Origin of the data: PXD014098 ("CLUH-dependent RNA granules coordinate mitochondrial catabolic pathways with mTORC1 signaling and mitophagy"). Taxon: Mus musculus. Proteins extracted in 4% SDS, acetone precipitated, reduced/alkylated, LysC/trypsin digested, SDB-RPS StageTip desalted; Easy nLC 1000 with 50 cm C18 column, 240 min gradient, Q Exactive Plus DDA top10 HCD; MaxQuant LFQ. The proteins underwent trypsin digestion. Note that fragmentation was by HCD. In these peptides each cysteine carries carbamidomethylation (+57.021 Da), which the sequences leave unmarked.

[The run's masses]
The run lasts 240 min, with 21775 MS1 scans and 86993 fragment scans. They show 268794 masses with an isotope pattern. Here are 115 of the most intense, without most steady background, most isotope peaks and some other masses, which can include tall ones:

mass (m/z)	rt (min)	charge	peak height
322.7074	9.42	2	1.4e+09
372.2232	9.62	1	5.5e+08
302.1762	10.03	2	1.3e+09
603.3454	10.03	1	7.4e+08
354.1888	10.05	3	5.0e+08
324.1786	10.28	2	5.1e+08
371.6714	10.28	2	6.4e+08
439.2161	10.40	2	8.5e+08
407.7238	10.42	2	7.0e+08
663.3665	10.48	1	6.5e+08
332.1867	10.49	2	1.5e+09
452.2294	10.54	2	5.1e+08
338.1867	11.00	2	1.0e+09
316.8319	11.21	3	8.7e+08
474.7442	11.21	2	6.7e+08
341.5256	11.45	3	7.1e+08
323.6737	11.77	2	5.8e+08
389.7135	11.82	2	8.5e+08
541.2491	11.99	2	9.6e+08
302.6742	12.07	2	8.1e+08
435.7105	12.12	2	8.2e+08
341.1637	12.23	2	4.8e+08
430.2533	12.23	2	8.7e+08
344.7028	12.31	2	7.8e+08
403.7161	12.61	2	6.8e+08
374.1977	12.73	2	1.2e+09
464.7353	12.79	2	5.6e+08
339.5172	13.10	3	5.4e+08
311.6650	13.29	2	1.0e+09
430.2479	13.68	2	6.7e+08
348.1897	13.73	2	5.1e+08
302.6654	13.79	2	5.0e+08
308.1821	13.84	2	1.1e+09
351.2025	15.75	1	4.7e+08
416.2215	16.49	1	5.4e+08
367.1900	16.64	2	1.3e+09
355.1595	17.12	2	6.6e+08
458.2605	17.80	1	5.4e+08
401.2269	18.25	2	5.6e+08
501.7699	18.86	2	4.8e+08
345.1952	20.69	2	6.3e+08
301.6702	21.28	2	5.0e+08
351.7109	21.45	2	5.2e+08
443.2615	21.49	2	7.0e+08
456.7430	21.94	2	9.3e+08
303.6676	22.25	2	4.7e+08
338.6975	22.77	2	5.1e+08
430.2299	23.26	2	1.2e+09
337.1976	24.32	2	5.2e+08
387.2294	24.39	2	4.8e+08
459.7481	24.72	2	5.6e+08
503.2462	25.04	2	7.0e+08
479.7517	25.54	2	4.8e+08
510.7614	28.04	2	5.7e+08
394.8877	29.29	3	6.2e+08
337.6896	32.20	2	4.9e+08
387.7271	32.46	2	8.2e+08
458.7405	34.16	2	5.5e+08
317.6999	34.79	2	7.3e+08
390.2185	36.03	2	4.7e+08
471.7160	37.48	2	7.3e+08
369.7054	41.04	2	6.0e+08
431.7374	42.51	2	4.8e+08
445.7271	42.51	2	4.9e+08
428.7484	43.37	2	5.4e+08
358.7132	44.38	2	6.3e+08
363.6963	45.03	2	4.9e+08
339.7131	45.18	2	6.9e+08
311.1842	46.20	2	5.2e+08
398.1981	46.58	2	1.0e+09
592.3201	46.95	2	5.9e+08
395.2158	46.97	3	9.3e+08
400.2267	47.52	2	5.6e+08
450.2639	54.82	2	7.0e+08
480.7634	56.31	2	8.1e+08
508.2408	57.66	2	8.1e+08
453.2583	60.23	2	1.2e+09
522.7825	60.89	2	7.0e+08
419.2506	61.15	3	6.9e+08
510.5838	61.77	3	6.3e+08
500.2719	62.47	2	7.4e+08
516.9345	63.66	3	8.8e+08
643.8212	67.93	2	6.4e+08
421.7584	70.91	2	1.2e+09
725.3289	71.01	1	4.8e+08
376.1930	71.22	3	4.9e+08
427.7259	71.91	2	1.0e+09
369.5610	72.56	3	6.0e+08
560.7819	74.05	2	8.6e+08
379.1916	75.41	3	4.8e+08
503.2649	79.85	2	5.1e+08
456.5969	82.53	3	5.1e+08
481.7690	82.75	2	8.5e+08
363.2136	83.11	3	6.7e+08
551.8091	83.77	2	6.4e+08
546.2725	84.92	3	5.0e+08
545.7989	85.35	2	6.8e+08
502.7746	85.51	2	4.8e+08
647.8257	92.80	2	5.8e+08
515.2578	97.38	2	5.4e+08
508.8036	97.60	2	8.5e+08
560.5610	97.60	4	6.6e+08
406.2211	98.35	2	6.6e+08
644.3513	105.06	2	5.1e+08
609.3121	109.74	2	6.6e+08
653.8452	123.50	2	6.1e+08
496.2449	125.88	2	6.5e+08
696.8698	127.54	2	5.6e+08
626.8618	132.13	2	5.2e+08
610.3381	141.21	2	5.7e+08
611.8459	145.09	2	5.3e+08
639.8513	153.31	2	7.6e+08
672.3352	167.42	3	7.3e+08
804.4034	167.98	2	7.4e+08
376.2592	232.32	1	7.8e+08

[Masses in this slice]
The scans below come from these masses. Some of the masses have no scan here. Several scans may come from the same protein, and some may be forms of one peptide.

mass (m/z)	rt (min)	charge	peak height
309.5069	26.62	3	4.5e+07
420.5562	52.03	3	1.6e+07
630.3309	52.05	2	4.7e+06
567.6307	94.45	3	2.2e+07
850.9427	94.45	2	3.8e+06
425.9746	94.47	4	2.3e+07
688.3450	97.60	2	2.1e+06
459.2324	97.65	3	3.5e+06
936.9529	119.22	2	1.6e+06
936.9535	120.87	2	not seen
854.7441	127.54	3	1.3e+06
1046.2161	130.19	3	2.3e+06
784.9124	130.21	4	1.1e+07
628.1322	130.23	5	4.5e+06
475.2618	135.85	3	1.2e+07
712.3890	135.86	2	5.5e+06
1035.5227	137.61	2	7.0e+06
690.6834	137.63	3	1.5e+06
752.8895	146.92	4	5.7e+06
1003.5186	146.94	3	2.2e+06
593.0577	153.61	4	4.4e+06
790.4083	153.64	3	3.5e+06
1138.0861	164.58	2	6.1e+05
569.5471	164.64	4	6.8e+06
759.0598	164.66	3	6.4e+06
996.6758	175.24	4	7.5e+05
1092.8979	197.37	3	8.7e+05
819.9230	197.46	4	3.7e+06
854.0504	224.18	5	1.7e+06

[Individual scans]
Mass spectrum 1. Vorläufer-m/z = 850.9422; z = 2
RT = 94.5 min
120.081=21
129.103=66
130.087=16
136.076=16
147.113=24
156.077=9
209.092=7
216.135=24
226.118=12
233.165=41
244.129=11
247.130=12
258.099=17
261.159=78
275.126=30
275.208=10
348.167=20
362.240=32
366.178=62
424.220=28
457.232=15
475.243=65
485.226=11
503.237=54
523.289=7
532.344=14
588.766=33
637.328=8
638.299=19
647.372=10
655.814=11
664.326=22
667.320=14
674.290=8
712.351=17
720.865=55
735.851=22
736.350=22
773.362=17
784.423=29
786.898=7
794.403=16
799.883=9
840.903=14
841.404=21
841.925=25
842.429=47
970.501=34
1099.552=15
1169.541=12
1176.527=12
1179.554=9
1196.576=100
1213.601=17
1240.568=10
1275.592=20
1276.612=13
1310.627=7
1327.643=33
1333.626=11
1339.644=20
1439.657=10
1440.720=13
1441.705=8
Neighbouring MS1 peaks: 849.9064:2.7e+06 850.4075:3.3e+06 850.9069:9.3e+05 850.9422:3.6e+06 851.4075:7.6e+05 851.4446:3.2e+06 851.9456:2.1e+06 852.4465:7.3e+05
Ions assigned: y1 +K 147.11, y2 +K 275.21, y3 +S 362.24, y5 +AV 532.34, y6 +D 647.37, y7 +H 784.42, y8 +W 970.50, y9 +E 1099.55, y10 +N 1213.60, y11 +N 1327.64, y11^2+ 664.33, y12 +I 1440.72, y12^2+ 720.87, y13^2+ +F 794.40, b2 +LF 261.16, b9 1169.54, b10 +A 1240.57, b11 +V 1339.64, y1-18 129.10, y1-17 130.09, y10-17 1196.58, y11-17 1310.63, y11-17^2+ 655.81, y12-17^2+ 712.35, a2 233.17, precursor-18^2+ 841.93, precursor-17^2+ 842.43, internal-SK 216.14, imm(F) 120.08
Peptide call: LFINNEWHDAVSKK [0.99]
Protein: Aldehyde dehydrogenase X, mitochondrial (Aldh1b1, Q9CZS1)
Another precursor seems to contribute: LDHHPEWFNVYNK, charge 2, m/z 849.91; its peaks: b3 366.18, y3 424.22, b4 503.24, y4 523.29, y5 637.33, b9 1176.53, b10 1275.59, y10 1333.63

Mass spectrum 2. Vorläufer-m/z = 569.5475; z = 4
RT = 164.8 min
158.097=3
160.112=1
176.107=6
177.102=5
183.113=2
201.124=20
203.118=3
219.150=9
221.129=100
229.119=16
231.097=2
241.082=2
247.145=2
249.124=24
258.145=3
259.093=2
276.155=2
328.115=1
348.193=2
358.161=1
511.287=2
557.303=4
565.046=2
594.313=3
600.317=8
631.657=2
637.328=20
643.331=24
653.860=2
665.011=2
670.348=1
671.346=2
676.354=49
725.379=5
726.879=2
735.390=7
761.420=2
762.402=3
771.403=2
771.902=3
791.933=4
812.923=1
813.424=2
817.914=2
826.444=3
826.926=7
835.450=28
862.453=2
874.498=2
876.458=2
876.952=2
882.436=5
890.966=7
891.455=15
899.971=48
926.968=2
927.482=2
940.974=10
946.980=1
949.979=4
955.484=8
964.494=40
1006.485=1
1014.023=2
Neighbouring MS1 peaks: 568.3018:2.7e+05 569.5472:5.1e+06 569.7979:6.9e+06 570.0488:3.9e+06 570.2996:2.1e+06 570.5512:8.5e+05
Ions assigned: y2 +EK 276.16, y6 761.42, y7 +L 874.50, y8^2+ +F 511.29, y10^2+ +RE 653.86, y11^2+ +Y 735.39, y12^2+ +I 791.93, y13^2+ +S 835.45, y13^3+ 557.30, y14^2+ +E 899.97, y14^3+ 600.32, y15^2+ +E 964.49, y15^3+ 643.33, y16^2+ +V 1014.02, y16^3+ 676.35, y17^3+ +F 725.38, b2 +TF 249.12, b3 +V 348.19, y2-18 258.15, y11-17^2+ 726.88, y13-18^2+ 826.44, y14-18^2+ 890.97, y15-18^2+ 955.48, b14-18^2+ 891.46, a2 221.13, precursor-18^4+ 565.05, internal-SI-18 183.11, internal-SI 201.12, internal-FV-28 219.15, internal-VE 229.12, internal-EE-28 231.10, internal-EE-18 241.08, internal-FV 247.15, internal-EE 259.09, internal-VEE 358.16
Peptide call: TFVEESIYREFLERTVEK [0.99]
Protein: Aldehyde dehydrogenase X, mitochondrial (Aldh1b1, Q9CZS1)

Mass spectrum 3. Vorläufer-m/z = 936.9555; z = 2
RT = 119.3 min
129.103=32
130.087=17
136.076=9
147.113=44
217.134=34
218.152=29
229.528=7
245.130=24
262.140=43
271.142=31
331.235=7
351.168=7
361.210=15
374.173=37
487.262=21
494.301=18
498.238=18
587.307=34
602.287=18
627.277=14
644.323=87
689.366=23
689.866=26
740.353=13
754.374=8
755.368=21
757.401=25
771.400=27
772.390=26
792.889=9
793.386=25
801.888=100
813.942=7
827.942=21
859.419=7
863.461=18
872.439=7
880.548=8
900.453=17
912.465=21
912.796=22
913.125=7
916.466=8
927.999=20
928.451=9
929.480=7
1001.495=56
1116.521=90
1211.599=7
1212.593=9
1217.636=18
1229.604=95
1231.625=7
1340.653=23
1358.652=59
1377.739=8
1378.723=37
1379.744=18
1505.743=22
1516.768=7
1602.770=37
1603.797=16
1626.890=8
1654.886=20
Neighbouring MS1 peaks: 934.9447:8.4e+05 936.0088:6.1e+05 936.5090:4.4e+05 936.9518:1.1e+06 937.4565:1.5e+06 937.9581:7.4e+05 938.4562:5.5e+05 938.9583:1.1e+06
Ions assigned: y1 +K 147.11, y2 +D 262.14, y3 +V 361.21, y5 +PQ[Deamidated] 587.31, y6 +G 644.32, y7 +Q 772.39, y8 +Q 900.45, y9 +T 1001.50, y10 +D 1116.52, y12 +EL 1358.65, y13 +F 1505.74, y14 +P 1602.77, y14^2+ 801.89, b3 +VGN 271.14, b7 757.40, b11 1229.60, y1-17 130.09, y7-18 754.37, y7-17 755.37, y11-18 1211.60, y11-17 1212.59, y12-18 1340.65, y14-18^2+ 792.89, y14-17^2+ 793.39, b4-17 351.17, b5-17 498.24, b6-17 627.28, b7-17 740.35, a2 129.10, precursor-17^2+ 928.45, internal-PF-28 217.13, internal-PF 245.13, internal-PFE 374.17, internal-PFELD 602.29
Peptide call: VGNPFELDTQQGPQ[Deamidated]VDK [0.98]
Protein: Aldehyde dehydrogenase X, mitochondrial (Aldh1b1, Q9CZS1)

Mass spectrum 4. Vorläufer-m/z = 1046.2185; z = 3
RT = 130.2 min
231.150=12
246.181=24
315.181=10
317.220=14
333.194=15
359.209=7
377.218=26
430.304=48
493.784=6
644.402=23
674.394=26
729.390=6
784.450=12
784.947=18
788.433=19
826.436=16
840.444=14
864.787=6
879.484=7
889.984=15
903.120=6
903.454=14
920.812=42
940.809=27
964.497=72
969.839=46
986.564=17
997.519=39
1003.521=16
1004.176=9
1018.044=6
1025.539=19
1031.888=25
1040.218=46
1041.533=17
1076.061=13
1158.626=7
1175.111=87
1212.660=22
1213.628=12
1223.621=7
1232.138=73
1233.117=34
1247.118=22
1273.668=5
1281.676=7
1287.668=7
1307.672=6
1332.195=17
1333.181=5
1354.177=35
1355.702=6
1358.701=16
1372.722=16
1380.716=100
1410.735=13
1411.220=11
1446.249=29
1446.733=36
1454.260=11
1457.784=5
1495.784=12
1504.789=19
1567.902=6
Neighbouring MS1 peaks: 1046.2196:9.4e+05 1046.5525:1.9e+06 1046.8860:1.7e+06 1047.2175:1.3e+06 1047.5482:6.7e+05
Ions assigned: y2 +VK 246.18, y3 +A 317.22, y4 +L 430.30, y6 +VD 644.40, y9 +RAD 986.56, y9^2+ 493.78, y11 +GD 1158.63, y12 +E 1287.67, y13 +A 1358.70, y14 +V 1457.78, y14^2+ 729.39, y16^2+ +GH 826.44, y20^2+ 1025.54, y23^2+ +PTT 1175.11, y24^2+ +N 1232.14, y25^2+ +V 1281.68, y26^2+ +T 1332.20, y27^2+ +P 1380.72, y27^3+ 920.81, y28^2+ +F 1454.26, y28^3+ 969.84, y29^2+ +T 1504.79, y29^3+ 1003.52, b3 +KTF 377.22, b6 +PTV 674.39, b7 +N 788.43, b12 1273.67, b13 +V 1372.72, b16^2+ +IGH 840.44, b17^2+ +V 889.98, b21^2+ 1076.06, b24^2+ +RAD 1247.12, b26^2+ +VD 1354.18, b27^2+ +L 1410.74, b28^2+ +A 1446.25, b29^2+ +V 1495.78, y24-17^2+ 1223.62, b3-18 359.21, b13-17 1355.70, precursor-18^3+ 1040.22
Peptide call: KTFPTVNPTTGEVIGHVAEGDRADVDLAVK [0.99]
Protein: Aldehyde dehydrogenase X, mitochondrial (Aldh1b1, Q9CZS1)

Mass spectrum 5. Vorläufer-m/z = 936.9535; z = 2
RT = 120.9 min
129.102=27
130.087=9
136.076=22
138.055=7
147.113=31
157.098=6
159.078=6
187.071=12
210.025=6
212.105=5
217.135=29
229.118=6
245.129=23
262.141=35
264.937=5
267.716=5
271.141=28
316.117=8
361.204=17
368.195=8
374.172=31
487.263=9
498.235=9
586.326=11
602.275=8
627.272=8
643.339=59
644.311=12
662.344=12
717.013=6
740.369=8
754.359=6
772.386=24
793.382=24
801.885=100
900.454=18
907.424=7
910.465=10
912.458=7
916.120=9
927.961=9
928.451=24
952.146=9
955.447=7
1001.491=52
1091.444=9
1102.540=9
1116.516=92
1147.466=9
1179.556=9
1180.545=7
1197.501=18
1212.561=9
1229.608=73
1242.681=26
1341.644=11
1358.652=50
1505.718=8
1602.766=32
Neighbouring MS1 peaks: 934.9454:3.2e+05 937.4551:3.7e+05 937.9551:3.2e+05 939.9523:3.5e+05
The same precursor as scan 3, but 2 min later. A modification may sit on another residue here, which would move the fragments between the two sites. The peaks in common include that scan's y7, y8, y9, y10, y12, y13, y14 and y14^2+.
Ions assigned: y1 +K 147.11, y2 +D 262.14, y3 +V 361.20, y5 +PQ 586.33, y6 +G 643.34, y7 +Q[Deamidated] 772.39, y8 +Q 900.45, y9 +T 1001.49, y10 +D 1116.52, y11 +L 1229.61, y12 +E 1358.65, y13 +F 1505.72, y14 +P 1602.77, y14^2+ 801.89, b2 +VG 157.10, b3 +N 271.14, b4 +P 368.20, b6 +FE 644.31, y1-17 130.09, y14-17^2+ 793.38, b5-17 498.24, b6-17 627.27, b7-17 740.37, b9-18 955.45, b11-18 1212.56, a2 129.10, precursor-18^2+ 927.96, precursor-17^2+ 928.45, internal-Q[Deamidated]G-28 159.08, internal-Q[Deamidated]G 187.07, internal-NP 212.11, internal-PF-28 217.14, internal-LD 229.12, internal-PF 245.13, internal-PFE 374.17
Peptide call: VGNPFELDTQQ[Deamidated]GPQVDK [0.98]
Protein: Aldehyde dehydrogenase X, mitochondrial (Aldh1b1, Q9CZS1)

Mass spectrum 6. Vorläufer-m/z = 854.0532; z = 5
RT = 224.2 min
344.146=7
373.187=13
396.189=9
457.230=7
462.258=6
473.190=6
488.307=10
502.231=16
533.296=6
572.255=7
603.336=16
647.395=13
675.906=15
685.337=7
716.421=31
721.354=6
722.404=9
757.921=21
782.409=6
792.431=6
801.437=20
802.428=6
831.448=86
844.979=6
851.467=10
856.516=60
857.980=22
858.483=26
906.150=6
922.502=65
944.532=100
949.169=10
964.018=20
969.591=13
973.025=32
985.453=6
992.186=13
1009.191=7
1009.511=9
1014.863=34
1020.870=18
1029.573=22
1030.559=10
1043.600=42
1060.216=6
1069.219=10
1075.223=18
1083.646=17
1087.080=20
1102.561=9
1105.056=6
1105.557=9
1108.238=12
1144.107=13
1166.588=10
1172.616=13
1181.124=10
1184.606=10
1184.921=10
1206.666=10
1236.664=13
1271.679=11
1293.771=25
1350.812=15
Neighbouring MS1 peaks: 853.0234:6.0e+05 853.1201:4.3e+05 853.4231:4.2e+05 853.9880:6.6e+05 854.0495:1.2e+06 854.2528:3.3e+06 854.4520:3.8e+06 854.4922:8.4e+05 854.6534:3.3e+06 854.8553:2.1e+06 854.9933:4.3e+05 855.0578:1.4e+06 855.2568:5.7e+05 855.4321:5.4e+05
Ions assigned: y4 488.31, y5 +D 603.34, y6 +L 716.42, y7 +D 831.45, y8 +L 944.53, y9 +V 1043.60, y10 +Y 1206.67, y19^2+ 1105.06, b12^2+ 722.40, b13^2+ +A 757.92, b14^2+ +S 801.44, b15^2+ +L 857.98, b16^2+ +E 922.50, b17^2+ +T 973.03, b18^2+ +L 1029.57, b19^2+ +D 1087.08, b20^2+ +N 1144.11, b21^2+ +G 1172.62, b22^2+ +K 1236.66, b24^3+ +PF 906.15, b27^3+ +QES 1020.87, b28^3+ +Y 1075.22, b29^3+ +V 1108.24, b14-18^2+ 792.43, b17-18^2+ 964.02, internal-DLD 344.15, internal-PFQ 373.19, internal-DLVE 457.23, internal-DLDE 473.19, internal-PFQE 502.23, b15^2+ isotope 858.48, y19^2+ isotope 1105.56
Peptide call: LADLVERDRVYLASLETLDNGKPFQESYVLDLDEVIK [0.99]
Protein: Aldehyde dehydrogenase X, mitochondrial (Aldh1b1, Q9CZS1)
Another precursor seems to contribute: EGGLGPLNIPLLADVTK, charge 2, m/z 853.99; its peaks: y4 462.26, y5 533.30, b9 851.47, y8 856.52, y10 1083.65

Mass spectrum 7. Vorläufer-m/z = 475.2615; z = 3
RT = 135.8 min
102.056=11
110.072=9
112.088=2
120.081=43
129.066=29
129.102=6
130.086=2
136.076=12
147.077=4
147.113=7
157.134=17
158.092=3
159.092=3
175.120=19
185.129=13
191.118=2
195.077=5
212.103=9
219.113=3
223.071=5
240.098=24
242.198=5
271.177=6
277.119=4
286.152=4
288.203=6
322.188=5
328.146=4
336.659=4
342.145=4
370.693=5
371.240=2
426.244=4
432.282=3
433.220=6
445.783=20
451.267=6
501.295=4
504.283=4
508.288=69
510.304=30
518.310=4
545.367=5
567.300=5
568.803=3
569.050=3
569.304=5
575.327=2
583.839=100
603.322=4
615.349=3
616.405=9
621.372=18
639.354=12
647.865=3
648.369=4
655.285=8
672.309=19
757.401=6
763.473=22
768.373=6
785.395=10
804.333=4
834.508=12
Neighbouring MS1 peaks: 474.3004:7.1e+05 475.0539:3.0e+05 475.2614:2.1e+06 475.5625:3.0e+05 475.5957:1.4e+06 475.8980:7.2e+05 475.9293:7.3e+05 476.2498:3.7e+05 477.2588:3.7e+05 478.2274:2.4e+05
Ions assigned: y1 +R 175.12, y2 +I 288.20, y3 +Y 451.27, y4 +G 508.29, y5 +L 621.37, y7^2+ +RI 445.78, y8^2+ +E 510.30, y9^2+ +F 583.84, y10^2+ +Q 647.87, y1-17 158.09, y2-17 271.18, y8-18^2+ 501.30, y9-17^2+ 575.33, y10-17^2+ 639.35, b2-18 240.10, b5-18 672.31, b5-18^2+ 336.66, b6-18 785.40, a1 102.06, internal-FE 277.12, internal-ER 286.15, internal-FER 433.22, imm(R-17) 112.09, imm(F) 120.08, imm(Y) 136.08, y10^2+ isotope 648.37
Peptide call: EQFERILGYIR [0.99]
Protein: Aldehyde dehydrogenase X, mitochondrial (Aldh1b1, Q9CZS1)
Another precursor seems to contribute: IAFAITAIK, charge 2, m/z 474.30; its peaks: y1 147.11, b2 185.13, y4 432.28, y5 545.37, y6 616.41, y7 763.47, y8 834.51

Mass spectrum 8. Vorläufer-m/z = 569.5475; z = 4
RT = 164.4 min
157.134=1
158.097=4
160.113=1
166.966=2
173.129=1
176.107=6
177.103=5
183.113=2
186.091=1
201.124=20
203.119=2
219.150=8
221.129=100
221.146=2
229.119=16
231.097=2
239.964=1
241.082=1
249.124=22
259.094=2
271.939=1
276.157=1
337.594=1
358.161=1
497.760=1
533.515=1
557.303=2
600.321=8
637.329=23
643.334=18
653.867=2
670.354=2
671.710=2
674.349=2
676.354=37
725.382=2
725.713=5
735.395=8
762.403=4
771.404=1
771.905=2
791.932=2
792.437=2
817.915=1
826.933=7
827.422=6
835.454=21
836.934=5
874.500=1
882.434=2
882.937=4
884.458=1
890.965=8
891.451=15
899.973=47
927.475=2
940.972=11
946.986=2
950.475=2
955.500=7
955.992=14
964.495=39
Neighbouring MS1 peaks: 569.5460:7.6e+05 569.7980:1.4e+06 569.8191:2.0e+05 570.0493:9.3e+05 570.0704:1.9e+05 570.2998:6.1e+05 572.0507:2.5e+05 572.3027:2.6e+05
Same precursor as scan 2 and at about the same time. Recurring here: scan 2's y13^2+, y13^3+, y14^2+, y14^3+, y15^2+, y15^3+, y16^3+ and y17^3+.
Ions assigned: y2 +EK 276.16, y7 874.50, y10^2+ +REF 653.87, y11^2+ +Y 735.40, y12^2+ +I 791.93, y13^2+ +S 835.45, y13^3+ 557.30, y14^2+ +E 899.97, y14^3+ 600.32, y15^2+ +E 964.50, y15^3+ 643.33, y16^3+ +V 676.35, y17^3+ +F 725.38, b2 +TF 249.12, y13-17^2+ 826.93, y14-18^2+ 890.97, y15-18^2+ 955.50, y15-17^2+ 955.99, b14-18^2+ 891.45, a2 221.13, internal-SI-28 173.13, internal-SI-18 183.11, internal-SI 201.12, internal-VE 229.12, internal-EE-28 231.10, internal-EE-18 241.08, internal-EE 259.09, internal-VEE 358.16, y17^3+ isotope 725.71, y12^2+ isotope 792.44
Peptide call: TFVEESIYREFLERTVEK [0.99]
Protein: Aldehyde dehydrogenase X, mitochondrial (Aldh1b1, Q9CZS1)

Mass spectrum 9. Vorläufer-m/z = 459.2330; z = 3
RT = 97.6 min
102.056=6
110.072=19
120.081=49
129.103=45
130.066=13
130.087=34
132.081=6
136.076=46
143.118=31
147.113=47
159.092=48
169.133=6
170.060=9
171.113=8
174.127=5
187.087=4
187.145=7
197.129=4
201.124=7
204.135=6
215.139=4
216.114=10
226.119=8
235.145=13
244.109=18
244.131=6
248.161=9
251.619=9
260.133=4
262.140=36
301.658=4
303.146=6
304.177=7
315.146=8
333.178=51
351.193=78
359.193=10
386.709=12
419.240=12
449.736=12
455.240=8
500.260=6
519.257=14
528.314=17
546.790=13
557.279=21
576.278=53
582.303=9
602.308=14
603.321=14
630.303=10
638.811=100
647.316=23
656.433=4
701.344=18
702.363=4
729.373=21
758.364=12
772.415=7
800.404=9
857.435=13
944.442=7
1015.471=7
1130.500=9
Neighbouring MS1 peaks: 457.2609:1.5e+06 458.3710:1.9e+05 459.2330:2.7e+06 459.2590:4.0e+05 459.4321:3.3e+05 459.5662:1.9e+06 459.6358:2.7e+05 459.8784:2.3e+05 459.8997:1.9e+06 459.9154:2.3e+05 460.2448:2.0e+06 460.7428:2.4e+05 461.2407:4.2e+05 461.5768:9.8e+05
Ions assigned: y1 +K 147.11, y2 +D 262.14, y3 +A 333.18, y4 +W 519.26, y4^2+ 260.13, y5 +G 576.28, y6 +A 647.32, y9^2+ +RYF 557.28, y10^2+ +Y 638.81, b3 +VYR 419.24, b4 +Y 582.30, b5 +F 729.37, b6 +A 800.40, b7 +G 857.44, y1-18 129.10, y1-17 130.09, y2-18 244.13, y4-17^2+ 251.62, y10-17^2+ 630.30, a2 235.15, a6 772.42, internal-GW-28 216.11, internal-GW 244.11, internal-AGW 315.15, imm(F) 120.08, imm(Y) 136.08, imm(W) 159.09
Peptide call: VYRYFAGWADK [0.99]
Protein: Aldehyde dehydrogenase X, mitochondrial (Aldh1b1, Q9CZS1)

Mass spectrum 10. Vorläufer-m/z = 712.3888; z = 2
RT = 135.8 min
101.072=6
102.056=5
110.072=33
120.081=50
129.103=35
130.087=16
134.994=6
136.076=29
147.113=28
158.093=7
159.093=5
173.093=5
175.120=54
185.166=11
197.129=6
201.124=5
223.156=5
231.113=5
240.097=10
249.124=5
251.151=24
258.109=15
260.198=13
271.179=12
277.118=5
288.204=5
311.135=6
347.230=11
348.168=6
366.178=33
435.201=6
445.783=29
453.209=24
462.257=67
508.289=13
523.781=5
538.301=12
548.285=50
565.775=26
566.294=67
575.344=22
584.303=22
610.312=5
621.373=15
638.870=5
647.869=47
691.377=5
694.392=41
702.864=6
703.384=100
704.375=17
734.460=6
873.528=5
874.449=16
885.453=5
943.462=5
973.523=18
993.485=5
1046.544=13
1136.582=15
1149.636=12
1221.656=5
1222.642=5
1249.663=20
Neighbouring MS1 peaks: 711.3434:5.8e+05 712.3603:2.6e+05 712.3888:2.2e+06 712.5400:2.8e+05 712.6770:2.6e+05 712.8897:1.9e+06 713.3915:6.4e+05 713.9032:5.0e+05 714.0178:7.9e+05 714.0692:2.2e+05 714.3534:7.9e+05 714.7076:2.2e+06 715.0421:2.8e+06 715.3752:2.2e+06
The same neutral mass as scan 7, in a different charge state and at about the same time. The peaks in common include scan 7's y1, y2, y4, y5, y7^2+ and y10^2+.
Ions assigned: y1 +R 175.12, y2 +I 288.20, y4 +GY 508.29, y5 +L 621.37, y6 +I 734.46, y7^2+ +R 445.78, y10^2+ +QFE 647.87, b2 +EQ 258.11, b8 973.52, b9 +Y 1136.58, b10 +I 1249.66, y1-17 158.09, y2-17 271.18, y7-17 873.53, y9-17 1149.64, y10-18^2+ 638.87, b2-18 240.10, a1 102.06, precursor-18^2+ 703.38, internal-FE-28 249.12, internal-FE 277.12, imm(Q) 101.07, imm(F) 120.08, imm(Y) 136.08
Peptide call: EQFERILGYIR [0.99]
Protein: Aldehyde dehydrogenase X, mitochondrial (Aldh1b1, Q9CZS1)

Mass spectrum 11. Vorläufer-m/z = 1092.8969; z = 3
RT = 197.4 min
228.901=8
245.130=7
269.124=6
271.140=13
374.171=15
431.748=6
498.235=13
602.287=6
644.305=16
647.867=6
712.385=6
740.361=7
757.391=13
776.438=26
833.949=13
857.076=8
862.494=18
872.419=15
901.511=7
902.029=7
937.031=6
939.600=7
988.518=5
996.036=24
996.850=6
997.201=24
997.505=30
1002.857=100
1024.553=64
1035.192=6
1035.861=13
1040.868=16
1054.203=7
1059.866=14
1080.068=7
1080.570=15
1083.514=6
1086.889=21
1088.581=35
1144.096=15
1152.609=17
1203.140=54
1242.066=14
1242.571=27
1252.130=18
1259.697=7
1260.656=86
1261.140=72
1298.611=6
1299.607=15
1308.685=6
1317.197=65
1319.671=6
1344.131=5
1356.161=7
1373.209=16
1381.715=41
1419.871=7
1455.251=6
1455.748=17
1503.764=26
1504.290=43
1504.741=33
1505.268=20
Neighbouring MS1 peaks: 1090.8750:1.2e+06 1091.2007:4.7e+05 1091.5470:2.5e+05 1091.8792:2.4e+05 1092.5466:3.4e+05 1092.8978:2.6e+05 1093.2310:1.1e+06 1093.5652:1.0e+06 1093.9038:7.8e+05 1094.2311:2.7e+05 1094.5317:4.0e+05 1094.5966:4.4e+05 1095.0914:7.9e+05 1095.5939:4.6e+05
Compared with scan 3, this peptide measures about 1403.77 Da heavier. The peaks in common include that scan's b3 and b7. Shifted by that mass, divided by the ion's charge: scan 3's y14^2+ to 1503.76 (y25^2+ here).
Ions assigned: y10^2+ 647.87, y11^2+ +E 712.39, y12^2+ +K 776.44, y13^2+ +D 833.95, y16^2+ +PQV 996.04, y17^2+ +G 1024.55, y18^2+ +Q 1088.58, y19^2+ +Q 1152.61, y20^2+ +T 1203.14, y21^2+ +D 1260.66, y22^2+ +L 1317.20, y23^2+ +E 1381.72, y24^2+ +F 1455.25, y25^2+ +P 1503.76, y25^3+ 1002.86, y26^3+ +N 1040.87, y27^3+ +G 1059.87, b3 +VGN 271.14, b6 +PFE 644.31, b7 +L 757.39, b8 +D 872.42, y18-17^2+ 1080.07, y19-17^2+ 1144.10, y21-17^2+ 1252.13, y22-17^2+ 1308.69, y23-17^2+ 1373.21, b5-17 498.24, b7-17 740.36, b10-18 1083.51, b23-18^2+ 1319.67, precursor-18^3+ 1086.89, internal-PF 245.13, internal-GNP 269.12, internal-PFE 374.17, internal-PFELD 602.29, y18-17^2+ isotope 1080.57, y24^2+ isotope 1455.75
Peptide call: VGNPFELDTQQGPQVDKEQFERILGYIR [0.99]
Protein: Aldehyde dehydrogenase X, mitochondrial (Aldh1b1, Q9CZS1)

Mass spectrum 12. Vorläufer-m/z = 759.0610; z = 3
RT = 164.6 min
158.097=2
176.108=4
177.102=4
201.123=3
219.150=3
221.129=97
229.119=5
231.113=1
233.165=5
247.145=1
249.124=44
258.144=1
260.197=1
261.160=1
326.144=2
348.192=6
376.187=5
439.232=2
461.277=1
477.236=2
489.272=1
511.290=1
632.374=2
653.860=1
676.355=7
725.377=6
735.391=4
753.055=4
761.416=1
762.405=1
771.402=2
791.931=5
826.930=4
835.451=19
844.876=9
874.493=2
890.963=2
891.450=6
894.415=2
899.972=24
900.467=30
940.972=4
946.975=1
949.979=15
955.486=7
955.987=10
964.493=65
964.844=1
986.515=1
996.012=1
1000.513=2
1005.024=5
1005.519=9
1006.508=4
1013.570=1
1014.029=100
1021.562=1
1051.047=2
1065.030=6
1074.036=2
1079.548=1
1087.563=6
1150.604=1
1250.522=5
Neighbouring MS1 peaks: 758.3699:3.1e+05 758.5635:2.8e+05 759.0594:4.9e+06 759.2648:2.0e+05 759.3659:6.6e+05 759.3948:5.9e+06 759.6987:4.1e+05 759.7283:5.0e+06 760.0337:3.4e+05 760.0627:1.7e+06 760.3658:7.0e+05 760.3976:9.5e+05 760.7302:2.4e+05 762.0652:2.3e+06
Same neutral mass as scan 2, at another charge and at about the same time. The peaks in common include scan 2's y11^2+, y12^2+, y13^2+, y14^2+, y15^2+, y16^2+, y16^3+ and y17^3+.
Ions assigned: y5 632.37, y6 +E 761.42, y7 +L 874.49, y8 +F 1021.56, y8^2+ 511.29, y9 +E 1150.60, y10^2+ +R 653.86, y11^2+ +Y 735.39, y12^2+ +I 791.93, y13^2+ +S 835.45, y14^2+ +E 899.97, y15^2+ +E 964.49, y16^2+ +V 1014.03, y16^3+ 676.36, y17^2+ +F 1087.56, y17^3+ 725.38, b2 +TF 249.12, b3 +V 348.19, b4 +E 477.24, b16^2+ 1000.51, b17^2+ +E 1065.03, y2-18 258.14, y13-17^2+ 826.93, y14-18^2+ 890.96, y15-18^2+ 955.49, y15-17^2+ 955.99, y16-18^2+ 1005.02, y16-17^2+ 1005.52, b2-18 231.11, b14-18^2+ 891.45, a2 221.13, precursor-18^3+ 753.06, internal-SI 201.12, internal-FV-28 219.15, internal-VE 229.12, internal-FL-28 233.17, internal-FV 247.15, internal-FL 261.16, internal-FVE 376.19, y14^2+ isotope 900.47
Peptide call: TFVEESIYREFLERTVEK [0.99]
Protein: Aldehyde dehydrogenase X, mitochondrial (Aldh1b1, Q9CZS1)

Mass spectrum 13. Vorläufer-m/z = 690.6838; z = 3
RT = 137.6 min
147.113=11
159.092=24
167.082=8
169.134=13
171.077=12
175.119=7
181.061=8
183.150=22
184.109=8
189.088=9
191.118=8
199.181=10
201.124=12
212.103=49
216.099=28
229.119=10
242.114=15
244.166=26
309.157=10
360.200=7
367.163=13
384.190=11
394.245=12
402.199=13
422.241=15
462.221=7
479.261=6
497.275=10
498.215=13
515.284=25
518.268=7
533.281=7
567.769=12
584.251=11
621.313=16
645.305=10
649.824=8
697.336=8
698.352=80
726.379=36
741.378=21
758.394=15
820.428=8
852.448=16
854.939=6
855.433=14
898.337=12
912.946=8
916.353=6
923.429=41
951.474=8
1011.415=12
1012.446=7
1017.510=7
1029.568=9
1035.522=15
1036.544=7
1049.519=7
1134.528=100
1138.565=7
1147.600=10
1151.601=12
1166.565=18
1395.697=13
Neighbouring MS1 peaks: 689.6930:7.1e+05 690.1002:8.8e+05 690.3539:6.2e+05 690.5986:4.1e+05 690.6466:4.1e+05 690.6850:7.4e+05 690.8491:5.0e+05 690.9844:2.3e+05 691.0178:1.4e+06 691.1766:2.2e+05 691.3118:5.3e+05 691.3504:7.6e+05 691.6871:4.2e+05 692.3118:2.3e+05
Ions assigned: y1 +K 147.11, y4 +CYN 584.25, y5 +I 697.34, y7 +PE 923.43, y7^2+ 462.22, y9 +PN 1134.53, y9^2+ 567.77, b2 +ST 189.09, b5 +AAA 402.20, b6 +L 515.28, b8 +PN 726.38, b2-18 171.08, b3-18 242.11, b5-18 384.19, b6-18 497.28, precursor^2+ 1035.52, internal-PNP 309.16, internal-LPNP 422.24
Peptide call: STAAALPNPIPNPEICYNK [0.99]
Protein: Aldehyde dehydrogenase X, mitochondrial (Aldh1b1, Q9CZS1)

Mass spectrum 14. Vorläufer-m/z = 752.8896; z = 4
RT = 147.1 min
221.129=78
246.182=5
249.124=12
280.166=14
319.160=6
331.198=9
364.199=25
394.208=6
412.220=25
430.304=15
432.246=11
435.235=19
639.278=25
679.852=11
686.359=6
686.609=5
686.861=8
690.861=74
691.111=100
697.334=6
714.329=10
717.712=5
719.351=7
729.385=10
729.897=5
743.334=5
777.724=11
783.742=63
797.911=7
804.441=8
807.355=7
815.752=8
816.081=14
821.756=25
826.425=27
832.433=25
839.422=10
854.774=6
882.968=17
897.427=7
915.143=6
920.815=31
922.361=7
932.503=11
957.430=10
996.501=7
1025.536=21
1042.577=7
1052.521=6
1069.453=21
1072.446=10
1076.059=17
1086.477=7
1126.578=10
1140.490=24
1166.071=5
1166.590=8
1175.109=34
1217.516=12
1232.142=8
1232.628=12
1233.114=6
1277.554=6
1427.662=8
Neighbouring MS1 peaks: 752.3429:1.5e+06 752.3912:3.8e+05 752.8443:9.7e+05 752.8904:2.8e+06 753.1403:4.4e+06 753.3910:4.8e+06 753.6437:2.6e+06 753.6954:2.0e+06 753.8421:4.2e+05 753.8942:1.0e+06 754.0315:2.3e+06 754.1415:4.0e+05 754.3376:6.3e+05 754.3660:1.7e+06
Compared with scan 4, this peptide measures about 128.10 Da lighter. Shared peaks include scan 4's y2, y4, y14^2+, y16^2+, y20^2+, y23^2+, y24^2+ and y27^3+.
Ions assigned: y2 +VK 246.18, y4 +LA 430.30, y13^2+ 679.85, y14^2+ +V 729.39, y15^2+ +H 797.91, y16^2+ +G 826.43, y17^2+ +I 882.97, y18^2+ +V 932.50, y20^2+ +GE 1025.54, y21^2+ +T 1076.06, y21^3+ 717.71, y22^2+ +T 1126.58, y23^2+ +P 1175.11, y23^3+ 783.74, y24^2+ +N 1232.14, y24^3+ 821.76, y25^3+ +V 854.77, y27^3+ +PT 920.82, y27^4+ 690.86, b2 +TF 249.12, y23-17^2+ 1166.59, a2 221.13, internal-PTVN 412.22, y27^4+ isotope 691.11
Peptide call: TFPTVNPTTGEVIGHVAEGDRADVDLAVK [0.99]
Protein: Aldehyde dehydrogenase X, mitochondrial (Aldh1b1, Q9CZS1)
Another precursor seems to contribute: YREVNGLPIMESNYFDPSK, charge 3, m/z 753.70; its peaks: y3 331.20, b6 719.35, b7 832.43, y8 957.43, b9 1042.58, y9 1086.48, y10 1217.52, y12 1427.66

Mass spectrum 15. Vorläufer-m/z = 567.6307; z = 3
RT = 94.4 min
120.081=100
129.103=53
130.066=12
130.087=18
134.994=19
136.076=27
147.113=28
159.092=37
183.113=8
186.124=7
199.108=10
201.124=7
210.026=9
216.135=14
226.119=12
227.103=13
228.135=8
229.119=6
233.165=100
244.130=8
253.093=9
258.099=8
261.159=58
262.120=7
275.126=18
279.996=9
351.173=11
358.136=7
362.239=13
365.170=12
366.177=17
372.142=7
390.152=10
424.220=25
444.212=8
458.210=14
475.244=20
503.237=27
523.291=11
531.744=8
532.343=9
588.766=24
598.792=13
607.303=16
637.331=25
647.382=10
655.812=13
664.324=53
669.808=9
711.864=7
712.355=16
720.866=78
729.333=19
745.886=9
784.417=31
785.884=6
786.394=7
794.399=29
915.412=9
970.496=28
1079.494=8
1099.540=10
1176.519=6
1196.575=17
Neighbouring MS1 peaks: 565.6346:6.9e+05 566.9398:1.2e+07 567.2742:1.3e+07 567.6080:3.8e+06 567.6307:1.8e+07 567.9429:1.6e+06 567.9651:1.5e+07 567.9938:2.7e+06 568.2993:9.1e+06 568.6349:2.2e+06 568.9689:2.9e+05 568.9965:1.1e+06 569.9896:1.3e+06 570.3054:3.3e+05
Same neutral mass as scan 1, at another charge and at about the same time. Recurring here: scan 1's y5, y6, y7, y8, y9, y11^2+, y12^2+ and y13^2+.
Ions assigned: y1 +K 147.11, y3 +SK 362.24, y5 +AV 532.34, y6 +D 647.38, y7 +H 784.42, y8 +W 970.50, y9 +E 1099.54, y10^2+ +N 607.30, y11^2+ +N 664.32, y12^2+ +I 720.87, y13^2+ +F 794.40, b2 +LF 261.16, y1-18 129.10, y1-17 130.09, y10-17 1196.58, y10-17^2+ 598.79, y11-17^2+ 655.81, y12-18^2+ 711.86, y12-17^2+ 712.36, y13-17^2+ 785.88, a2 233.17, internal-SK 216.14, internal-IN 228.14, internal-HD 253.09, internal-NNE 358.14, imm(F) 120.08, imm(W) 159.09
Peptide call: LFINNEWHDAVSKK [0.99]
Protein: Aldehyde dehydrogenase X, mitochondrial (Aldh1b1, Q9CZS1)
Another precursor seems to contribute: LDHHPEWFNVYNK, charge 3, m/z 566.94; its peaks: b2 229.12, b3 366.18, y3 424.22, b4 503.24, y5 637.33, b6 729.33, b7 915.41, b9 1176.52

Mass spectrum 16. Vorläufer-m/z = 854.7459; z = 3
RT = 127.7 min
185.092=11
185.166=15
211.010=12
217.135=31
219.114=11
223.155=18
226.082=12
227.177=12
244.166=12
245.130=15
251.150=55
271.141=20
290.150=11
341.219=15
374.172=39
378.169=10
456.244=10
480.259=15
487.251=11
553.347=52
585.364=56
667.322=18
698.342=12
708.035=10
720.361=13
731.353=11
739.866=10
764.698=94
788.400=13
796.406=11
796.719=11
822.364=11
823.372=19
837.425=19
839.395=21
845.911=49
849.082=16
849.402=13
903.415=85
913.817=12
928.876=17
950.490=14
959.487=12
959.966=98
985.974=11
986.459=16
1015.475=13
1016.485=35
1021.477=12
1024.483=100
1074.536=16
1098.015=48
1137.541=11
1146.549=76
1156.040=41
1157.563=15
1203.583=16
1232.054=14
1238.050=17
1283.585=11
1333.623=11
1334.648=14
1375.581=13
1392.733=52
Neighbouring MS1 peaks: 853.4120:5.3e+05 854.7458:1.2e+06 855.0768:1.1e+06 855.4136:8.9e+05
Relative to scan 3, this peptide measures about 689.32 Da heavier. The peaks in common include that scan's b3. Shifted by that mass, divided by the ion's charge: that scan's y6 to 1333.62 (y11 here), y14^2+ to 1146.55 (y19^2+ here).
Ions assigned: y6 837.43, y11 1333.62, y11^2+ 667.32, y12^2+ +Q 731.35, y14^2+ +TQ 845.91, y15^2+ +D 903.42, y16^2+ +L 959.97, y17^2+ +E 1024.48, y18^2+ +F 1098.02, y19^2+ +P 1146.55, y19^3+ 764.70, y20^2+ +N 1203.58, y21^2+ +G 1232.05, b3 +VGN 271.14, y17-18^2+ 1015.48, y19-18^2+ 1137.54, precursor-17^3+ 849.08, internal-PFE 374.17
Peptide call: VGNPFELDTQQGPQVDKEQ[Deamidated]FER [0.80]; alternatively VGNPFELDTQQGPQ[Deamidated]VDKEQFER [0.15]
Localization is not certain.
Protein: Aldehyde dehydrogenase X, mitochondrial (Aldh1b1, Q9CZS1)

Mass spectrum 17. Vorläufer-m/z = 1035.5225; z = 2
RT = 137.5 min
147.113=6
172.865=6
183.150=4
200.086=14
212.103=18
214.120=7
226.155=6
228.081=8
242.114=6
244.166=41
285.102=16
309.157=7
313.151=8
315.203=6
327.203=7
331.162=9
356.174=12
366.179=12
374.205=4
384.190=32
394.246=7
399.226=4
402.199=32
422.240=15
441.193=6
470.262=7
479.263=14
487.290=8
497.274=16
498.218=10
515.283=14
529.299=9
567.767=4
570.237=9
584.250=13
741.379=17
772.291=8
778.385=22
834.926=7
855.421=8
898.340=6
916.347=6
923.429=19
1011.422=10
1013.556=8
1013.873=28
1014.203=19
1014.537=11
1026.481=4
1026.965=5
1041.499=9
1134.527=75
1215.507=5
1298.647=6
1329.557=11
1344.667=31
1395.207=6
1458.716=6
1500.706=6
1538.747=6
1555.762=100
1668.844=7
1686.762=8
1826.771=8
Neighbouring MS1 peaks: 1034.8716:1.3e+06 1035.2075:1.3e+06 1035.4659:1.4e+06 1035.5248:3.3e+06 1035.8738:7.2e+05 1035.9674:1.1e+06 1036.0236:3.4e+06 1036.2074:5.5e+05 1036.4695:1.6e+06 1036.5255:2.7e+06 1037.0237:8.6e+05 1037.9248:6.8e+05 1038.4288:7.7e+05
The same neutral mass as scan 13, at another charge and at about the same time. Shared peaks include that scan's b5, b6, y1, y4, y7, y9 and y9^2+.
Ions assigned: y1 +K 147.11, y4 +CYN 584.25, y7 +PEI 923.43, y9 +PN 1134.53, y9^2+ 567.77, y11 +PI 1344.67, y12 +N 1458.72, y13 +P 1555.76, y13^2+ 778.39, y14 +L 1668.84, y14^2+ 834.93, b4 331.16, b5 +A 402.20, b6 +L 515.28, y13-17 1538.75, b3-18 242.11, b4-18 313.15, b5-18 384.19, b6-18 497.27, a5 374.21, a6 487.29, internal-PN 212.10, internal-AAA 214.12, internal-PNP 309.16, internal-AAAL 327.20, internal-LPNP 422.24
Peptide call: STAAALPNPIPNPEICYNK [0.99]
Protein: Aldehyde dehydrogenase X, mitochondrial (Aldh1b1, Q9CZS1)

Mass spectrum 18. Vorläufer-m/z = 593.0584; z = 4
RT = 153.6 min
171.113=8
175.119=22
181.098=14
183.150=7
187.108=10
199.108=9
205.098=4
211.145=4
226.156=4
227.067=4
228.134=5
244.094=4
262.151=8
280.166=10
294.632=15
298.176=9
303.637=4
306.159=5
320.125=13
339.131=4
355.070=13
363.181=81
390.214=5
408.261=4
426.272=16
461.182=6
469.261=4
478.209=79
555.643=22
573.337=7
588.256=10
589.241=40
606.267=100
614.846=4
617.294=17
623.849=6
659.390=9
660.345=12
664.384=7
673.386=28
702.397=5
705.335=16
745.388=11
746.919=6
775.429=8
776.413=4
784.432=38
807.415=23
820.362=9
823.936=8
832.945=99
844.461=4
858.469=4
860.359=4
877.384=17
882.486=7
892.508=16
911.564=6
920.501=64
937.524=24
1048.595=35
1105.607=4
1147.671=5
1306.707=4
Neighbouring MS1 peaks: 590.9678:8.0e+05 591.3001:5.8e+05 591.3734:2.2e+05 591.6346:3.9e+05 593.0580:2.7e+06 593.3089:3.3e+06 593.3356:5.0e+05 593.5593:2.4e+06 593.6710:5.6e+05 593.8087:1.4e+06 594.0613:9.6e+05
Ions assigned: y1 +R 175.12, y2 +M 306.16, y3 +G 363.18, y4 +D 478.21, y5 +Q 606.27, y5^2+ 303.64, y6 +V 705.34, y7 +D 820.36, y8 +G 877.38, b2 +LG 171.11, b6 660.35, b7 +F 807.42, b8 +I 920.50, b9 +K 1048.60, b11^2+ +PT 623.85, b12^2+ +V 673.39, b13^2+ +F 746.92, b14^2+ +G 775.43, b15^2+ +D 832.95, b16^2+ +V 882.49, y4-17 461.18, y5-18 588.26, y5-17 589.24, y5-18^2+ 294.63, y8-17 860.36, b11-18^2+ 614.85, b12-18^2+ 664.38, b15-18^2+ 823.94, a8 892.51, internal-PT-18 181.10, internal-PT 199.11, internal-GF 205.10, internal-KP 226.16, internal-VQ 228.13, internal-QD 244.09, internal-PTV-18 280.17, internal-PTV 298.18, internal-FGD 320.13, internal-KPTV 426.27, internal-PTVFGD 617.29
Peptide call: LGERGFFIKPTVFGDVQDGMR [0.99]
Protein: Aldehyde dehydrogenase X, mitochondrial (Aldh1b1, Q9CZS1)

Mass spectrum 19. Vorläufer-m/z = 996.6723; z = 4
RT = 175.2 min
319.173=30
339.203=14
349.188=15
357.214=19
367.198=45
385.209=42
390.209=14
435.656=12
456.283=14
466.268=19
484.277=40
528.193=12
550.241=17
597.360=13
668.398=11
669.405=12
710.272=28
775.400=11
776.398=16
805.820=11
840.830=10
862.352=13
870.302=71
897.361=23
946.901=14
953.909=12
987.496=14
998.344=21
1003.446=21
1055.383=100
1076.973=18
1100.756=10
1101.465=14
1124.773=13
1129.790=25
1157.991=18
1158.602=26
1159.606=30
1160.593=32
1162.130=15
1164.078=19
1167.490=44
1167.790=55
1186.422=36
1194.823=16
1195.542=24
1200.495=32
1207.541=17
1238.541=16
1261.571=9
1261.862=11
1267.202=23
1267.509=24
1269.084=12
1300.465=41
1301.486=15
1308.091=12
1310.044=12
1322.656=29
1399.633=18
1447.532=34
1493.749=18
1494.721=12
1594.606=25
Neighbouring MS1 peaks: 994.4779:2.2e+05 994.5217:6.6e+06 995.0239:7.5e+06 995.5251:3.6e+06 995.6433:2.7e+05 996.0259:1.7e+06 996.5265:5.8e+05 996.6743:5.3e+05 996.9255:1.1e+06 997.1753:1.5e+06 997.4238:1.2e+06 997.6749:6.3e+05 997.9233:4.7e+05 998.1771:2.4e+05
Ions assigned: y3 +GSR 319.17, y4 +A 390.21, y5 +C 550.24, y6 +C 710.27, y7 +C 870.30, y7^2+ 435.66, y9 +GQ 1055.38, y9^2+ 528.19, y10 +M 1186.42, y11 +N 1300.47, y12 +F 1447.53, y13 +F 1594.61, y31^3+ 1200.50, y33^3+ +SI 1267.20, b4 385.21, b5 +V 484.28, b6 +L 597.36, b7 +A 668.40, b22^2+ 1195.54, b23^2+ +F 1269.08, b25^2+ +FN 1399.63, b4-18 367.20, b5-18 466.27, a4 357.21, a5 456.28
Peptide call: SPSIVLADADMEHAVDQCHEALFFNMGQCCCAGSR [0.90]
Protein: Aldehyde dehydrogenase X, mitochondrial (Aldh1b1, Q9CZS1)

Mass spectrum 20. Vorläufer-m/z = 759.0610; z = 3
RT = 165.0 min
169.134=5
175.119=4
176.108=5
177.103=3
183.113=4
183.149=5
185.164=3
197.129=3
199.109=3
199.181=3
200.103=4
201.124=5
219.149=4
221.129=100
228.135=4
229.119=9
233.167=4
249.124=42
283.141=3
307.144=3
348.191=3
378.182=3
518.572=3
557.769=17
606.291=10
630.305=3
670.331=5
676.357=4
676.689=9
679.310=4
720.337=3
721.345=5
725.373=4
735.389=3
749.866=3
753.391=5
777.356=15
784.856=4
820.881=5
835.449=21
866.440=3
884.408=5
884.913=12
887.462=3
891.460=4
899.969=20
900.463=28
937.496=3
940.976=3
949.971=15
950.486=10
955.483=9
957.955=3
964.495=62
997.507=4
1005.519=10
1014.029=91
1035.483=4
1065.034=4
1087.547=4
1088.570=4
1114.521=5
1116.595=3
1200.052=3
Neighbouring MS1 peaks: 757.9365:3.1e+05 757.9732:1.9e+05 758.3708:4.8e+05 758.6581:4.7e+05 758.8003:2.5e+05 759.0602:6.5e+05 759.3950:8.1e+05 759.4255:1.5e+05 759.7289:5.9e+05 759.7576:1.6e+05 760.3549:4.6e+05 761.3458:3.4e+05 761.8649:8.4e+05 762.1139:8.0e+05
Same precursor as scan 12 and at about the same time. The peaks in common include that scan's y11^2+, y13^2+, y14^2+, y15^2+, y16^2+, y16^3+, y17^2+ and y17^3+.
Ions assigned: y11^2+ 735.39, y13^2+ +SI 835.45, y14^2+ +E 899.97, y15^2+ +E 964.50, y16^2+ +V 1014.03, y16^3+ 676.36, y17^2+ +F 1087.55, y17^3+ 725.37, b2 +TF 249.12, b3 +V 348.19, b14^2+ 900.46, b17^2+ +TVE 1065.03, y15-18^2+ 955.48, y16-17^2+ 1005.52, b14-18^2+ 891.46, a2 221.13, precursor-17^3+ 753.39, internal-SI-18 183.11, internal-SI 201.12, internal-VE 229.12, y16^3+ isotope 676.69
Peptide call: TFVEESIYREFLERTVEK [0.90]
Protein: Aldehyde dehydrogenase X, mitochondrial (Aldh1b1, Q9CZS1)

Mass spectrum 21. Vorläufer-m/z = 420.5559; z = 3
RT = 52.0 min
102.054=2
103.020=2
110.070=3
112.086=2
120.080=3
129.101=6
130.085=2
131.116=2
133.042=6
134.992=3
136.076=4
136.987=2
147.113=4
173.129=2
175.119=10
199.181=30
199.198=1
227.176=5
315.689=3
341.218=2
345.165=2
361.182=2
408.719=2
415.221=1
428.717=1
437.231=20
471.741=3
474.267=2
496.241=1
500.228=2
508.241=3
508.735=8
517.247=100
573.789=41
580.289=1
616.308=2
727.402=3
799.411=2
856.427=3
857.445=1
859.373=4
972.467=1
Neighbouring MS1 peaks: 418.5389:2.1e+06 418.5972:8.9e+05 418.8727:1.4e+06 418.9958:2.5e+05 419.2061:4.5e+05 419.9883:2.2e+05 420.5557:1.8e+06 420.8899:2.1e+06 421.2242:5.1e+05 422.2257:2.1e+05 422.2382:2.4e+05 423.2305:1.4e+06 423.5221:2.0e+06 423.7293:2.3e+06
Ions assigned: y1 +R 175.12, y3 +GE 361.18, y4 +L 474.27, y5^2+ +R 315.69, y7^2+ +GE 408.72, y8^2+ +G 437.23, y9^2+ +C 517.25, y9^3+ 345.17, y10^2+ +L 573.79, b2 +LL 227.18, y7-17 799.41, y8-17 856.43, y8-17^2+ 428.72, y9-18^2+ 508.24, y9-17^2+ 508.74, a2 199.18, imm(E) 102.05, imm(R-17) 112.09, imm(C(cam)) 133.04
Peptide call: LLCGGERLGER [0.99]
Protein: Aldehyde dehydrogenase X, mitochondrial (Aldh1b1, Q9CZS1)

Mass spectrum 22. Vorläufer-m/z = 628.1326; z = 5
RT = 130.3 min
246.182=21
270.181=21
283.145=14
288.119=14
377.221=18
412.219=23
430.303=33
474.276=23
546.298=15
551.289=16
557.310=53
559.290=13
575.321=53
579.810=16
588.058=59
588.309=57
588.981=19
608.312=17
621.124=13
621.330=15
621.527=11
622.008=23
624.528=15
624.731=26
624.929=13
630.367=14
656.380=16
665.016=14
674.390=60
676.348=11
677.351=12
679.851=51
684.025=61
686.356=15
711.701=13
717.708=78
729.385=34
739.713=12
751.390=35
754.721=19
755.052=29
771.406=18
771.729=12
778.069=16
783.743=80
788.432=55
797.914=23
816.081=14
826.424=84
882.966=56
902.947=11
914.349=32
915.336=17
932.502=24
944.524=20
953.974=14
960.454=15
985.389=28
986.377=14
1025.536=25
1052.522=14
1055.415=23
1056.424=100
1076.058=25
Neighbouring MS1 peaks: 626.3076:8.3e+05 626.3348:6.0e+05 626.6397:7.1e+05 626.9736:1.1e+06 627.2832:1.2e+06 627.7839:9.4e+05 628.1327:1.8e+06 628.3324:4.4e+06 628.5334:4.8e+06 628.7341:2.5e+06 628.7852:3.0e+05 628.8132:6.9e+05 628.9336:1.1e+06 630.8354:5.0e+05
The same neutral mass as scan 4, at another charge and at about the same time. The peaks in common include that scan's b3, b6, b7, y2, y4, y14^2+, y16^2+ and y20^2+.
Ions assigned: y2 +VK 246.18, y4 +LA 430.30, y11^2+ 579.81, y13^2+ +AE 679.85, y14^2+ +V 729.39, y15^2+ +H 797.91, y16^2+ +G 826.42, y17^2+ +I 882.97, y17^3+ 588.98, y18^2+ +V 932.50, y18^3+ 622.01, y19^3+ +E 665.02, y20^2+ +G 1025.54, y20^3+ 684.03, y22^3+ +TT 751.39, y23^3+ +P 783.74, b3 +KTF 377.22, b4 +P 474.28, b5 +T 575.32, b6 +V 674.39, b7 +N 788.43, b5-18 557.31, b6-18 656.38, b7-17 771.41, precursor-18^5+ 624.53, precursor-17^5+ 624.73, internal-VIG 270.18, internal-TGE 288.12, internal-PTVN 412.22, precursor-17^5+ isotope 624.93
Peptide call: KTFPTVNPTTGEVIGHVAEGDRADVDLAVK [0.99]
Protein: Aldehyde dehydrogenase X, mitochondrial (Aldh1b1, Q9CZS1)

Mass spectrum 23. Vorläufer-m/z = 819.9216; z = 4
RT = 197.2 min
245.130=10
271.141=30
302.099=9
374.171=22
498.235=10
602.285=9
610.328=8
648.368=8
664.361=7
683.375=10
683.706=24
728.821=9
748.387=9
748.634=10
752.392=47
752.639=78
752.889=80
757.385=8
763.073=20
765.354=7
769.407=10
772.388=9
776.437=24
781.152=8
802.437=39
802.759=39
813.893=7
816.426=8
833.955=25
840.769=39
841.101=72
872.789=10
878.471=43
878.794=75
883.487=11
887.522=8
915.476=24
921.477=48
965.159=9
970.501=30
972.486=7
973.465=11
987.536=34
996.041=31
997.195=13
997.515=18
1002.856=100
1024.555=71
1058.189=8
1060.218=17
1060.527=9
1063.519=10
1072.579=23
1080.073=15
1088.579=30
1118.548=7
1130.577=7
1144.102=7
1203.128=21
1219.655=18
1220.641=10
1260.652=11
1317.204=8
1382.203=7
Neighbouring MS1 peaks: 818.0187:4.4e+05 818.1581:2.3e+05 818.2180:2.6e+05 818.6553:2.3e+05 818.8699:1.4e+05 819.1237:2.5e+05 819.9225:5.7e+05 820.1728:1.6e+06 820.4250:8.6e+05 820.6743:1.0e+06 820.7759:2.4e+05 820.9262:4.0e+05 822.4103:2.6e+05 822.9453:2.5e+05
Same neutral mass as scan 11, at another charge and at about the same time. Shared peaks include that scan's y13^2+, y16^2+, y17^2+, y18^2+, y20^2+, y21^2+, y22^2+ and y25^3+.
Ions assigned: y12^2+ 776.44, y13^2+ +D 833.96, y14^2+ +V 883.49, y16^2+ +PQ 996.04, y16^3+ 664.36, y17^2+ +G 1024.56, y17^3+ 683.38, y18^2+ +Q 1088.58, y20^2+ +TQ 1203.13, y20^3+ 802.44, y21^2+ +D 1260.65, y21^3+ 840.77, y22^2+ +L 1317.20, y22^3+ 878.47, y23^3+ +E 921.48, y24^3+ +F 970.50, y25^3+ +P 1002.86, y25^4+ 752.39, b3 +VGN 271.14, b7 757.39, b9 +DT 973.47, y16-17^2+ 987.54, y18-17^2+ 1080.07, y19-17^2+ 1144.10, b5-17 498.24, internal-PF 245.13, internal-PFE 374.17, internal-PFELD 602.29, y17^3+ isotope 683.71, y25^4+ isotope 752.64, y25^4+ 2nd isotope 752.89, y21^3+ isotope 841.10
Peptide call: VGNPFELDTQQGPQVDKEQFERILGYIR [0.90]
Protein: Aldehyde dehydrogenase X, mitochondrial (Aldh1b1, Q9CZS1)

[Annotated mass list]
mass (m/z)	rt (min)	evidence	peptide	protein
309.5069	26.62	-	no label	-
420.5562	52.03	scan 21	LLCGGERLGER	Aldh1b1
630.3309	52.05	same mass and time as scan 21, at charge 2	LLCGGERLGER	Aldh1b1
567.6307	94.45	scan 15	LFINNEWHDAVSKK	Aldh1b1
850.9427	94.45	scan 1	LFINNEWHDAVSKK	Aldh1b1
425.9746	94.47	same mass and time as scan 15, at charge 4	LFINNEWHDAVSKK	Aldh1b1
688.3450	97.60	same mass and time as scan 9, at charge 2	VYRYFAGWADK	Aldh1b1
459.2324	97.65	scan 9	VYRYFAGWADK	Aldh1b1
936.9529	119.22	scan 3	VGNPFELDTQQGPQ[Deamidated]VDK	Aldh1b1
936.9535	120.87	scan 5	VGNPFELDTQQ[Deamidated]GPQVDK	Aldh1b1
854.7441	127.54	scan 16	VGNPFELDTQQGPQVDKEQ[Deamidated]FER (site uncertain)	Aldh1b1
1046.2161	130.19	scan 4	KTFPTVNPTTGEVIGHVAEGDRADVDLAVK	Aldh1b1
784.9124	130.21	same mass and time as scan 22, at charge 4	KTFPTVNPTTGEVIGHVAEGDRADVDLAVK	Aldh1b1
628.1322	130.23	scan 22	KTFPTVNPTTGEVIGHVAEGDRADVDLAVK	Aldh1b1
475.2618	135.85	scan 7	EQFERILGYIR	Aldh1b1
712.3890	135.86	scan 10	EQFERILGYIR	Aldh1b1
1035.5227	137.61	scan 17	STAAALPNPIPNPEICYNK	Aldh1b1
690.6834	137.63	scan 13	STAAALPNPIPNPEICYNK	Aldh1b1
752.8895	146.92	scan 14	TFPTVNPTTGEVIGHVAEGDRADVDLAVK	Aldh1b1
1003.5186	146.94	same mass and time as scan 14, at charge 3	TFPTVNPTTGEVIGHVAEGDRADVDLAVK	Aldh1b1
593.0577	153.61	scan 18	LGERGFFIKPTVFGDVQDGMR	Aldh1b1
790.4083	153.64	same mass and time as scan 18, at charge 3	LGERGFFIKPTVFGDVQDGMR	Aldh1b1
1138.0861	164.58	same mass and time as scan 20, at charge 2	TFVEESIYREFLERTVEK	Aldh1b1
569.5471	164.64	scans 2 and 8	TFVEESIYREFLERTVEK	Aldh1b1
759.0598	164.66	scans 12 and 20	TFVEESIYREFLERTVEK	Aldh1b1
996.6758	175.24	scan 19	SPSIVLADADMEHAVDQCHEALFFNMGQCCCAGSR	Aldh1b1
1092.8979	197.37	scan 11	VGNPFELDTQQGPQVDKEQFERILGYIR	Aldh1b1
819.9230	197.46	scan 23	VGNPFELDTQQGPQVDKEQFERILGYIR	Aldh1b1
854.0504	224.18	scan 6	LADLVERDRVYLASLETLDNGKPFQESYVLDLDEVIK	Aldh1b1

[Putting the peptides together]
- Scans 1, 2, 3, 4, 5, 6, 7, 8, 9, 10, 11, 12, 13, 14, 15, 16, 17, 18, 19, 20, 21, 22 and 23: 14 peptides of Aldehyde dehydrogenase X, mitochondrial (Aldh1b1, Q9CZS1). These scans cover residues 22-83, 110-157, 292-344, 350-377 and 386-413 of its 519 residues.